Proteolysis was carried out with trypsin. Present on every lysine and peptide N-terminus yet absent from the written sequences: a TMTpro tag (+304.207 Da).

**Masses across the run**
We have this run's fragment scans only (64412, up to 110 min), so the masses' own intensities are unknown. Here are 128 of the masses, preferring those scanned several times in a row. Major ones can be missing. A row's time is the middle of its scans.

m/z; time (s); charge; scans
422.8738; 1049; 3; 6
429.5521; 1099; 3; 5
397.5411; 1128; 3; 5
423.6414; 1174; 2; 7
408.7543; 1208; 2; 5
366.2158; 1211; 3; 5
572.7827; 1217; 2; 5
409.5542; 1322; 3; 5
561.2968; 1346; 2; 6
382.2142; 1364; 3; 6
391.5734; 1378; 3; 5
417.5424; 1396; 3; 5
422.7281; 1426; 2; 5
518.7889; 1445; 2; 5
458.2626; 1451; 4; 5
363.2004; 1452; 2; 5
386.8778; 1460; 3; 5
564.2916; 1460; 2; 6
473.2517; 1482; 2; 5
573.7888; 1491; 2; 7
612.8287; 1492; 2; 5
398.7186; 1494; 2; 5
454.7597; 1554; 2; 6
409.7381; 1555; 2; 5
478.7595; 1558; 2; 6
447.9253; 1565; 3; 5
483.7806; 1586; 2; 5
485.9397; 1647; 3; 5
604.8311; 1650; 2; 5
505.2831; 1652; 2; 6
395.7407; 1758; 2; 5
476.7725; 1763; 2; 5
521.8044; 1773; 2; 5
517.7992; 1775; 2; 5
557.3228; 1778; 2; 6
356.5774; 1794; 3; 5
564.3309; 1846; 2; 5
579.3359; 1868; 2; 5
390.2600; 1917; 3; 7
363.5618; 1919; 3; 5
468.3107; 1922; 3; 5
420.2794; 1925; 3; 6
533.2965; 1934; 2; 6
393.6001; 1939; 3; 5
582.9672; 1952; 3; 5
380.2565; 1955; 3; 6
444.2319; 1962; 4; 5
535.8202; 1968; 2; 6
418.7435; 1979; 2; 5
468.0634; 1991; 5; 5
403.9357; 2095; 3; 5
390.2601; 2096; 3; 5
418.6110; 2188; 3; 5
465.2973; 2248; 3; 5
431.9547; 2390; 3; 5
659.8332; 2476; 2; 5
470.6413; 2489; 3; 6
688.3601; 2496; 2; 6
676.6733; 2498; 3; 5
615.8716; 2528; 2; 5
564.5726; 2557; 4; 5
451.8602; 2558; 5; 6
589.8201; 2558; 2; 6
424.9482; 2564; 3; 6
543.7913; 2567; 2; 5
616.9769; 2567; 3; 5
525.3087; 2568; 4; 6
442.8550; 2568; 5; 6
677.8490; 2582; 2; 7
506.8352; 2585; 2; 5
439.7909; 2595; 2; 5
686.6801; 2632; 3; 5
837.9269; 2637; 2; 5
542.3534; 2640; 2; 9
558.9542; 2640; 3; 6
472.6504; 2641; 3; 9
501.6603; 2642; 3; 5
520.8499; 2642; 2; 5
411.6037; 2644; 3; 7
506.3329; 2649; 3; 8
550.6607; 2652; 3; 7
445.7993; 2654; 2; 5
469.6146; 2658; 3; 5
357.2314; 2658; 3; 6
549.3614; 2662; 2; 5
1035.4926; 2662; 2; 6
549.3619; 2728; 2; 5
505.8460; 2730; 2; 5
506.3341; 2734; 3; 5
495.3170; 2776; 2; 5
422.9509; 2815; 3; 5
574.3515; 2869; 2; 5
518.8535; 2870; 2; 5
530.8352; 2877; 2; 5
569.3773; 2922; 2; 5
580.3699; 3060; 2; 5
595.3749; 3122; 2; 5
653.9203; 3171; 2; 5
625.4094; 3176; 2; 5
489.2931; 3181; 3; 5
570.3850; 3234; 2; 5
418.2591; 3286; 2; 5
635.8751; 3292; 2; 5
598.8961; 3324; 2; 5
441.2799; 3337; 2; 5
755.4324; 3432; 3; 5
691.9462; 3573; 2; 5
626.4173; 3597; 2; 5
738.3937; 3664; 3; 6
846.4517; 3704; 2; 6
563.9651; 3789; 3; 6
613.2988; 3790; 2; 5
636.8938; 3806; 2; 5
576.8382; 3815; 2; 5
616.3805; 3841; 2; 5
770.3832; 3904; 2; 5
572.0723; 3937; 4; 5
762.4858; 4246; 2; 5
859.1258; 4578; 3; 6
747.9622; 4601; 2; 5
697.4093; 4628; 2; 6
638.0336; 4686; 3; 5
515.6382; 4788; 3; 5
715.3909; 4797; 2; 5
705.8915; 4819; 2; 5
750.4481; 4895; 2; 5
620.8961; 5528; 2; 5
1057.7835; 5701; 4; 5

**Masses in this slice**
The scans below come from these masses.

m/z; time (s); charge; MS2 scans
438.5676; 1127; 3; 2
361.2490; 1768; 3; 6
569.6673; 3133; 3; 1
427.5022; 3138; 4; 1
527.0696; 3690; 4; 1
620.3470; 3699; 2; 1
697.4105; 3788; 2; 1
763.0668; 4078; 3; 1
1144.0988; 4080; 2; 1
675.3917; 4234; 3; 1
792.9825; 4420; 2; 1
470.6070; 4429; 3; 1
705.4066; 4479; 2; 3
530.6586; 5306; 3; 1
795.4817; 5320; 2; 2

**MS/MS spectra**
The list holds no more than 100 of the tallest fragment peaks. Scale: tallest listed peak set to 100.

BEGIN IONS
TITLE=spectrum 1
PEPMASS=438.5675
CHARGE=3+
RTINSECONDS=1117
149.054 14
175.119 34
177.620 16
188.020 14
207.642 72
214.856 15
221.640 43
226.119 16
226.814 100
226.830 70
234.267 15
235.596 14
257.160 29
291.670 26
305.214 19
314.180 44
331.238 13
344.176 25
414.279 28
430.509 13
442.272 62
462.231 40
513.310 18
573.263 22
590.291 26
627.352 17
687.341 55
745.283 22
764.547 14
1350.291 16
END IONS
Call: HANPQTADR (99%)
Ion assignments: y1 = 175.119, b1²⁺ = 221.640, internal PQ = 226.119, b2²⁺ = 257.160, intact tag = 305.214, b3²⁺ = 314.180, y6²⁺ = 344.176, a1 = 414.279, b1 = 442.272, y4 = 462.231, b2 = 513.310, y5-NH3 = 573.263, y5 = 590.291, b3 = 627.352, y6 = 687.341

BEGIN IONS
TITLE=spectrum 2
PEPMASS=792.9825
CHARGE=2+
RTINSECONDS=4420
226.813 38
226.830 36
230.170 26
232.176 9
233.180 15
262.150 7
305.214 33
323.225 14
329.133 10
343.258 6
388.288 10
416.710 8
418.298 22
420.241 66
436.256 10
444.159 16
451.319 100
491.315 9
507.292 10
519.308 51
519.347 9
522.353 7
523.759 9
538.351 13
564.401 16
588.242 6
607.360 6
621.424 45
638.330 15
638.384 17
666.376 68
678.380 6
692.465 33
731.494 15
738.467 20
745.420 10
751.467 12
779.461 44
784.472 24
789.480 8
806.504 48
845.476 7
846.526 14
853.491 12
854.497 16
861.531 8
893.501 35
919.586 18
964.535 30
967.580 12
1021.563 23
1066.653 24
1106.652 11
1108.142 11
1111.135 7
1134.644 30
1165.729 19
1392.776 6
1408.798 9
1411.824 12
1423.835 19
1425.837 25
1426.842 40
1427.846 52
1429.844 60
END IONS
Call: DVFINAGIK (99%)
Ion assignments: intact tag = 305.214, b1 = 420.241, y1 = 451.319, a2 = 491.315, b2 = 519.308, y2 = 564.401, y3 = 621.424, a3 = 638.384, b3 = 666.376, y4 = 692.465, a4 = 751.467, b4 = 779.461, prec-NH3²⁺ = 784.472, y5-NH3 = 789.480, y5 = 806.504, b5 = 893.501, y6 = 919.586, b6 = 964.535, b7 = 1021.563, y7 = 1066.653, a8 = 1106.652, b8 = 1134.644, y8 = 1165.729
Likely also present: LTVLDSLSK/2 at m/z 792.50, with b2 = 519.347, y2 = 538.351, b4 = 731.494, y4 = 738.467, b5 = 846.526, y5 = 853.491

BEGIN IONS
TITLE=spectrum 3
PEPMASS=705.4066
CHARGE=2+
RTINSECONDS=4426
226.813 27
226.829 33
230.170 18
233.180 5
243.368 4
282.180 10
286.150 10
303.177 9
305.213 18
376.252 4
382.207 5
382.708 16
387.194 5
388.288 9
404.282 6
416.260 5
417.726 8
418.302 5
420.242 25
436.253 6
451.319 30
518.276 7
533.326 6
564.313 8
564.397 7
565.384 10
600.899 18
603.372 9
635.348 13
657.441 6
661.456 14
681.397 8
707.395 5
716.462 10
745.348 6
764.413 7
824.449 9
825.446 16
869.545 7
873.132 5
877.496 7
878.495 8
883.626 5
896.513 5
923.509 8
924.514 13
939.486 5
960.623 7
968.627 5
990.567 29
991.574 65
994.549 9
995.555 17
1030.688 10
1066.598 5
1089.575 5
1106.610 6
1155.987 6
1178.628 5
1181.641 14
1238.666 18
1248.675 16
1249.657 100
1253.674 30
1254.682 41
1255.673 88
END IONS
Call: DLFSGVALQR (90%)
Ion assignments: y2-NH3 = 286.150, y2 = 303.177, intact tag = 305.213, y3 = 416.260, b1 = 420.242, b2 = 533.326, b5 = 824.449, y8 = 877.496, b6 = 923.509, y9 = 990.567, b7 = 994.549

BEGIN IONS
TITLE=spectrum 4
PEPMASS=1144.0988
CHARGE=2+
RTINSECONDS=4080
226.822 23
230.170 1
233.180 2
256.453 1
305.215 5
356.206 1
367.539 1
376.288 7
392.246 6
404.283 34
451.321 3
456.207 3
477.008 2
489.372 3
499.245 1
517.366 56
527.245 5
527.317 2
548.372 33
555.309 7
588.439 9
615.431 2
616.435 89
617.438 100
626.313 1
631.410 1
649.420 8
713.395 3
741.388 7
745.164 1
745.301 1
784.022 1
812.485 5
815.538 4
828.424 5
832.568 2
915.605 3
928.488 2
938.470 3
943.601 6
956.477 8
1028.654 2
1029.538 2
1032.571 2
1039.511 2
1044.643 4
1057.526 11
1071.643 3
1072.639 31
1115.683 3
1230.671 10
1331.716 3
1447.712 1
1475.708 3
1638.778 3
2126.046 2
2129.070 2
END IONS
Call: SYWSQTPTGYYTPK (99%)
Ion assignments: intact tag = 305.215, b1 = 392.246, y1 = 451.321, a2 = 527.317, y2 = 548.372, b2 = 555.309, y3-H2O = 631.410, y3 = 649.420, a3 = 713.395, b3 = 741.388, y4 = 812.485, b4 = 828.424, a5 = 928.488, b5-H2O = 938.470, b5 = 956.477, a6 = 1029.538, y6 = 1032.571, b6-H2O = 1039.511, b6 = 1057.526, y8 = 1230.671, y9 = 1331.716, a10 = 1447.712, b10 = 1475.708, b11 = 1638.778

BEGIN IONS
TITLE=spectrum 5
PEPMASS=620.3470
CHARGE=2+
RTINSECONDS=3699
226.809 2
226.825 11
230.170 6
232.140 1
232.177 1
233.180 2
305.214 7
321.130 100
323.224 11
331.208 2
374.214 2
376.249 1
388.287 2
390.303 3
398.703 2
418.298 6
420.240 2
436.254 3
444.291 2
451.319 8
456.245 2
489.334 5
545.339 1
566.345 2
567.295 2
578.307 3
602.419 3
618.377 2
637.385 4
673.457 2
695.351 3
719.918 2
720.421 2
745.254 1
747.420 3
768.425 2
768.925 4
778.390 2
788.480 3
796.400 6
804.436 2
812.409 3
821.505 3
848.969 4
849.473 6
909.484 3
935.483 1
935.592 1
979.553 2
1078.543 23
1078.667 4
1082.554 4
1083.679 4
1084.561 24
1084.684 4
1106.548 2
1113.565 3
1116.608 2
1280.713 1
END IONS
Call: MMQTIVGR (90%)
Ion assignments: y2 = 232.140, intact tag = 305.214, y3 = 331.208, b1 = 436.254, y4 = 444.291, y5 = 545.339, b2 = 567.295, b3 = 695.351, b4-H2O = 778.390, b4 = 796.400, y7 = 804.436, b5 = 909.484

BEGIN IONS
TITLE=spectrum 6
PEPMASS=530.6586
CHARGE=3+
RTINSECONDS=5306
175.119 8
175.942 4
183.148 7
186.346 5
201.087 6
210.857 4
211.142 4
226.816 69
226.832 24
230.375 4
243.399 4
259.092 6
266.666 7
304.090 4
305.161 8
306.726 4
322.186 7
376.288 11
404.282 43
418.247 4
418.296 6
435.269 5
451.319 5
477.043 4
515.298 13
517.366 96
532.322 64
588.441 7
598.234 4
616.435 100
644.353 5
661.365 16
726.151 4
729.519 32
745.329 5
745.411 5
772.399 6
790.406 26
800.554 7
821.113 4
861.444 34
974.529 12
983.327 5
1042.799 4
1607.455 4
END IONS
Call: VLVLAEEPIFR (99%)
Ion assignments: y1 = 175.119, internal PI-CO = 183.148, internal AE = 201.087, internal PI = 211.142, internal EE = 259.092, y4²⁺ = 266.666, y2-NH3 = 305.161, y2 = 322.186, a1 = 376.288, b1 = 404.282, y3-NH3 = 418.247, y3 = 435.269, y4-NH3 = 515.298, b2 = 517.366, y4 = 532.322, a3 = 588.441, b3 = 616.435, y5 = 661.365, b4 = 729.519, y6-H2O = 772.399, y6 = 790.406, b5 = 800.554, y7 = 861.444, y8 = 974.529

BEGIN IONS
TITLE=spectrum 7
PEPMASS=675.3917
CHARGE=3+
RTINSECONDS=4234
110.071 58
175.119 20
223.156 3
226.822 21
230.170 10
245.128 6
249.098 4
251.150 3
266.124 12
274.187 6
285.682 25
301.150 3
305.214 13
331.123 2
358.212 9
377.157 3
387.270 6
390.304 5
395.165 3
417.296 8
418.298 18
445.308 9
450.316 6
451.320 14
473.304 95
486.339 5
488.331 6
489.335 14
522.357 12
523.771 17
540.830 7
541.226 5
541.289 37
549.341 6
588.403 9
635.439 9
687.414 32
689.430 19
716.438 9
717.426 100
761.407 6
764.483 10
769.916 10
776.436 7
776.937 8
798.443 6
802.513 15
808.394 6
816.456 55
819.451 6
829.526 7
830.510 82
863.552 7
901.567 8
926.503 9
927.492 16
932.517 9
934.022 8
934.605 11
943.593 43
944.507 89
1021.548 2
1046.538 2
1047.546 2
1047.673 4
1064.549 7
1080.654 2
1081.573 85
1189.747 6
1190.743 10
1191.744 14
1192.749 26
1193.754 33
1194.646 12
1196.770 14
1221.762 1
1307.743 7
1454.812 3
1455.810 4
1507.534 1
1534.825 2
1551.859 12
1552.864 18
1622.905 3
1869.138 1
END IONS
Call: PAPFLIHQESNVIVR (99%)
Ion assignments: imm H = 110.071, y1 = 175.119, internal IH-CO = 223.156, internal PF = 245.128, internal IH = 251.150, internal HQ = 266.124, y2 = 274.187, internal SNV = 301.150, intact tag = 305.214, internal ESN = 331.123, internal PFL = 358.212, internal HQE-H2O = 377.157, y3 = 387.270, internal HQE = 395.165, a2 = 445.308, b2 = 473.304, y4 = 486.339, b7²⁺ = 540.830, y9²⁺ = 541.289, y6 = 687.414, a4 = 689.430, b4 = 717.426, b11-NH3²⁺ = 761.407, b11²⁺ = 769.916, y13²⁺ = 776.436, y13²⁺ iso1 = 776.937, y7-H2O = 798.443, a5 = 802.513, y7 = 816.456, b12²⁺ = 819.451, b5 = 830.510, y8-H2O = 926.503, y8-NH3 = 927.492, b6 = 943.593, y8 = 944.507, y9-NH3 = 1064.549, b7 = 1080.654, y9 = 1081.573, y11 = 1307.743, y12 = 1454.812, y12 iso1 = 1455.810, y13-NH3 = 1534.825, y13 = 1551.859, y13 iso1 = 1552.864, y14 = 1622.905

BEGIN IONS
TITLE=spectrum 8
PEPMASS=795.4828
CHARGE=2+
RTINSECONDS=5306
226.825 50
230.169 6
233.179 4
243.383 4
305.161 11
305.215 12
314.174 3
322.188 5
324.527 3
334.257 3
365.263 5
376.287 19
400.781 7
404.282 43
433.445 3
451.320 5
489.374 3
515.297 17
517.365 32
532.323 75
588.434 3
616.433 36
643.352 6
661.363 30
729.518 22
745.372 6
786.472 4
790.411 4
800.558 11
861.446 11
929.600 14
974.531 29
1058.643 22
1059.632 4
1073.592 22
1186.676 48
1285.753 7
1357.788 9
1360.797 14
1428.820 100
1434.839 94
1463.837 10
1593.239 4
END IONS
The same neutral mass as scan 6, in a different charge state and at about the same time. Shared peaks include that scan's b4, b5, y2, y4, y5, y6, y7 and y8.
Call: VLVLAEEPIFR (99%)
Ion assignments: y2-NH3 = 305.161, intact tag = 305.215, internal LAE = 314.174, y2 = 322.188, a1 = 376.287, b1 = 404.282, a2 = 489.374, y4-NH3 = 515.297, b2 = 517.365, y4 = 532.323, a3 = 588.434, b3 = 616.433, y5-H2O = 643.352, y5 = 661.363, b4 = 729.518, prec-H2O²⁺ = 786.472, y6 = 790.411, b5 = 800.558, y7 = 861.446, b6 = 929.600, y8 = 974.531, b7 = 1058.643, y9 = 1073.592, y10 = 1186.676

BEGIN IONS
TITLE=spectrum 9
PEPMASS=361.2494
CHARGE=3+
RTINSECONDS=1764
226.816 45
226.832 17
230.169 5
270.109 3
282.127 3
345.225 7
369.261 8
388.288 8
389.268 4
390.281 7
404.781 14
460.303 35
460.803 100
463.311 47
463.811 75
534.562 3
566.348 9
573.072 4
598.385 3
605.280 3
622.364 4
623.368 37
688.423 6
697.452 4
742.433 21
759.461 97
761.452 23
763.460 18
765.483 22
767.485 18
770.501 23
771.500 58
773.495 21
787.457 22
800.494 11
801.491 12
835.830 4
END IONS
Call: no reliable match

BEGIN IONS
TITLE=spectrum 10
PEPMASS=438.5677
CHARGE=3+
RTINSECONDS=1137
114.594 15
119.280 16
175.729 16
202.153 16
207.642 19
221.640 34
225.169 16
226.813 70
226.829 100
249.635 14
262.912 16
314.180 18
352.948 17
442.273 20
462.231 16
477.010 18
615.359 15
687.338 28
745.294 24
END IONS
The same precursor as scan 1 and at about the same time. Recurring here: that scan's b1, b1²⁺, b3²⁺, y4 and y6.
Call: HANPQTADR (90%)
Ion assignments: b1²⁺ = 221.640, b3²⁺ = 314.180, b1 = 442.273, y4 = 462.231, y6 = 687.338

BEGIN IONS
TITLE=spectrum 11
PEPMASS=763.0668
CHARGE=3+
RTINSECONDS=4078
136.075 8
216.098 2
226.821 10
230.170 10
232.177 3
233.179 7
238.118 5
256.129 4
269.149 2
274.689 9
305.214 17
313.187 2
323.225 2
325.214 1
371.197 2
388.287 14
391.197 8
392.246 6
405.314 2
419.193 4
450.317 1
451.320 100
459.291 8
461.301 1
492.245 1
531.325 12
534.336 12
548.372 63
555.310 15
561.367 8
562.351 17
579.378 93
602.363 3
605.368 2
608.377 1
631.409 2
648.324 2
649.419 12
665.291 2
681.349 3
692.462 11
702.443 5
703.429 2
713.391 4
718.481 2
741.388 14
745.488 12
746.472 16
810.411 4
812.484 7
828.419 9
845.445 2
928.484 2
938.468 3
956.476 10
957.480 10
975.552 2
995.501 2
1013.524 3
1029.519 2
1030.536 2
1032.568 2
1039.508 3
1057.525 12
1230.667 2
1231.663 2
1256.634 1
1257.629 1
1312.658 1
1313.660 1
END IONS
The same neutral mass as scan 4, at another charge and at about the same time. Shared peaks include scan 4's b5, b6, y1, y2, y3, y4, y6 and y8.
Call: SYWSQTPTGYYTPK (99%)
Ion assignments: imm Y = 136.075, internal SQ = 216.098, internal PTG-H2O = 238.118, internal PTG = 256.129, y2²⁺ = 274.689, intact tag = 305.214, y3²⁺ = 325.214, b1 = 392.246, internal PTGY = 419.193, y1 = 451.320, y2 = 548.372, b2 = 555.310, y3-H2O = 631.409, y3 = 649.419, a3 = 713.391, b3 = 741.388, b4-H2O = 810.411, y4 = 812.484, b4 = 828.419, a5 = 928.484, b5-H2O = 938.468, b5 = 956.476, b5 iso1 = 957.480, y5 = 975.552, y6 = 1032.568, b6-H2O = 1039.508, b6 = 1057.525, y8 = 1230.667, b9 = 1312.658, b9 iso1 = 1313.660

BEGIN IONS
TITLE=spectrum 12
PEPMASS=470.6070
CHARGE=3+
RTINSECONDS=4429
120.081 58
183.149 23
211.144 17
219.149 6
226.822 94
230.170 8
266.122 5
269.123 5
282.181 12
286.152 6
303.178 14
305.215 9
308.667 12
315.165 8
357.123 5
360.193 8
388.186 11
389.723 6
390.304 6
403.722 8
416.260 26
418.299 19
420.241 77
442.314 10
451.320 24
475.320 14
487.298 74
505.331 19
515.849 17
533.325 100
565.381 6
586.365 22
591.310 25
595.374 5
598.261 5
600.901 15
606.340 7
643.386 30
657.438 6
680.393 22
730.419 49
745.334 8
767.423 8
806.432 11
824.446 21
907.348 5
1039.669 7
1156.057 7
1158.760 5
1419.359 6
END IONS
Same neutral mass as scan 3, at another charge and at about the same time. The peaks in common include that scan's b1, b2, b5, y2 and y3.
Call: DLFSGVALQR (99%)
Ion assignments: imm F = 120.081, y2-NH3 = 286.152, y2 = 303.178, intact tag = 305.215, internal SGVA = 315.165, y3 = 416.260, b1 = 420.241, y4 = 487.298, a2 = 505.331, b2 = 533.325, y5 = 586.365, y6 = 643.386, b3 = 680.393, y7 = 730.419, b4 = 767.423, b5-H2O = 806.432, b5 = 824.446

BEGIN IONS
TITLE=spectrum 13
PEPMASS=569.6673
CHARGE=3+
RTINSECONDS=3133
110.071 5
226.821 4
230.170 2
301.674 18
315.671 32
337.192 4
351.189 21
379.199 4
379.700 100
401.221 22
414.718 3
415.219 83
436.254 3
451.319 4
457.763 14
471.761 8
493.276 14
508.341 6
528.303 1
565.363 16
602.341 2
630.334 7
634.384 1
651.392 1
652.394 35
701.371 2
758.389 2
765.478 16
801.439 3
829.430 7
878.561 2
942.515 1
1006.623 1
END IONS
Call: MGHAGAIISGGK (99%)
Ion assignments: imm H = 110.071, b3²⁺ = 315.671, b4²⁺ = 351.189, b5²⁺ = 379.700, b6²⁺ = 415.219, b1 = 436.254, y1 = 451.319, b7²⁺ = 471.761, b2 = 493.276, y2 = 508.341, b8²⁺ = 528.303, y3 = 565.363, a3 = 602.341, b3 = 630.334, y4-H2O = 634.384, y4 = 652.394, b4 = 701.371, b5 = 758.389, y5 = 765.478, a6 = 801.439, b6 = 829.430, y6 = 878.561, b7 = 942.515, y8 = 1006.623

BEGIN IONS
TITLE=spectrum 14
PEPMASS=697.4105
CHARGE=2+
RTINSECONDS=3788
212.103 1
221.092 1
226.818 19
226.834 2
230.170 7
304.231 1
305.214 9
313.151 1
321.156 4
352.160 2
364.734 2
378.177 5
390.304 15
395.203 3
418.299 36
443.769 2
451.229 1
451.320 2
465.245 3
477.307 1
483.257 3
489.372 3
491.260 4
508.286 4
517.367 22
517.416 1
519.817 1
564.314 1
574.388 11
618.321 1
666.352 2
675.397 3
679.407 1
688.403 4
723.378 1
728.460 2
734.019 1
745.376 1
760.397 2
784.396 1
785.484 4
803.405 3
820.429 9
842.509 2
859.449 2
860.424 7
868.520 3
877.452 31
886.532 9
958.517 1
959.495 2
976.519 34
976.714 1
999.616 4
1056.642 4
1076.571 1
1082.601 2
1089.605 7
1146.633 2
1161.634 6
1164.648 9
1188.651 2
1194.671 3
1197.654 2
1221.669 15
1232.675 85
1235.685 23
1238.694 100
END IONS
Call: LVGPGGTLGYR (99%)
Ion assignments: internal GPG = 212.103, internal GY = 221.092, intact tag = 305.214, internal PGGT = 313.151, y2-NH3 = 321.156, y3-NH3 = 378.177, a1 = 390.304, y3 = 395.203, b1 = 418.299, internal PGGTLG = 483.257, a2 = 489.372, y4-NH3 = 491.260, y4 = 508.286, b2 = 517.367, b3 = 574.388, y6 = 666.352, prec-H2O²⁺ = 688.403, y7 = 723.378, b5 = 728.460, b6 = 785.484, y8-NH3 = 803.405, y8 = 820.429, y9-H2O = 859.449, y9-NH3 = 860.424, b7-H2O = 868.520, y9 = 877.452, b7 = 886.532, y10-H2O = 958.517, y10-NH3 = 959.495, y10 = 976.519, b8 = 999.616, b9 = 1056.642

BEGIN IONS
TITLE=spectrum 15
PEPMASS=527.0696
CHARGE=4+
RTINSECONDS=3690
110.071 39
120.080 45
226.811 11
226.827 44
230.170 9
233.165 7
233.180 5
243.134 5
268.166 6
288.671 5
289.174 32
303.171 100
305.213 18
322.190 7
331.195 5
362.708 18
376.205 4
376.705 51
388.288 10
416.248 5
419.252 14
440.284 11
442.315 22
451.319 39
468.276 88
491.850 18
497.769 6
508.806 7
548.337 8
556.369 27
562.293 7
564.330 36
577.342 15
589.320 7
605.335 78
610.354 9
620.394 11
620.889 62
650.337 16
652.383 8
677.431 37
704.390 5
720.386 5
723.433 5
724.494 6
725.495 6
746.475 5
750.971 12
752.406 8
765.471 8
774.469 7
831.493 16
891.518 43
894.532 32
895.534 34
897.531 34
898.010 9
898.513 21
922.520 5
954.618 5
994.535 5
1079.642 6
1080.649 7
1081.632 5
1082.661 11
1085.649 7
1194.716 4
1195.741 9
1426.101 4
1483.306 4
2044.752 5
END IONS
Call: YHFIEEVKK (99%)
Ion assignments: imm H = 110.071, imm F = 120.080, internal IE = 243.134, b2²⁺ = 303.171, intact tag = 305.213, b3²⁺ = 376.705, a1 = 440.284, y2²⁺ = 442.315, y1 = 451.319, b1 = 468.276, y3²⁺ = 491.850, b5²⁺ = 497.769, y4²⁺ = 556.369, b6²⁺ = 562.293, a2 = 577.342, b2 = 605.335, y5²⁺ = 620.889, y6²⁺ = 677.431, y7²⁺ = 750.971, b3 = 752.406, b5 = 994.535

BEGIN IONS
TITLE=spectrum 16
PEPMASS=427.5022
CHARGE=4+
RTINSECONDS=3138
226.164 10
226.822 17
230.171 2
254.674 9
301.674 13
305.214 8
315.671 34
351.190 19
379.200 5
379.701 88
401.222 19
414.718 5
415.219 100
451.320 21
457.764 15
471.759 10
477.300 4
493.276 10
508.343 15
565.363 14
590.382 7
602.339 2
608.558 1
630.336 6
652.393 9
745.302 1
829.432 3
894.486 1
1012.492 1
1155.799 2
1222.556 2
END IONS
The same neutral mass as scan 13, in a different charge state and at about the same time. Shared peaks include that scan's b5²⁺, b6, b6²⁺, b7²⁺, y1, y2, y3 and y4.
Call: MGHAGAIISGGK (99%)
Ion assignments: y1²⁺ = 226.164, y2²⁺ = 254.674, intact tag = 305.214, b3²⁺ = 315.671, b4²⁺ = 351.190, b5²⁺ = 379.701, b6²⁺ = 415.219, y1 = 451.320, b7²⁺ = 471.759, b2 = 493.276, y2 = 508.343, y3 = 565.363, a3 = 602.339, b3 = 630.336, y4 = 652.393, b6 = 829.432

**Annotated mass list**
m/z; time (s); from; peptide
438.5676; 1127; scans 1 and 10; HANPQTADR
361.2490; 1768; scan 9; unknown
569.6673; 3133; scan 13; MGHAGAIISGGK
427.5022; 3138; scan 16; MGHAGAIISGGK
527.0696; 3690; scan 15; YHFIEEVKK
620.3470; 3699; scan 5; MMQTIVGR
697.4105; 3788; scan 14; LVGPGGTLGYR
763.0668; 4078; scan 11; SYWSQTPTGYYTPK
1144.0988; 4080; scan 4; SYWSQTPTGYYTPK
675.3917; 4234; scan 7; PAPFLIHQESNVIVR
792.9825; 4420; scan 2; DVFINAGIK
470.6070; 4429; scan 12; DLFSGVALQR
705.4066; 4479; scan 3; DLFSGVALQR
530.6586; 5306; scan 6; VLVLAEEPIFR
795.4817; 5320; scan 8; VLVLAEEPIFR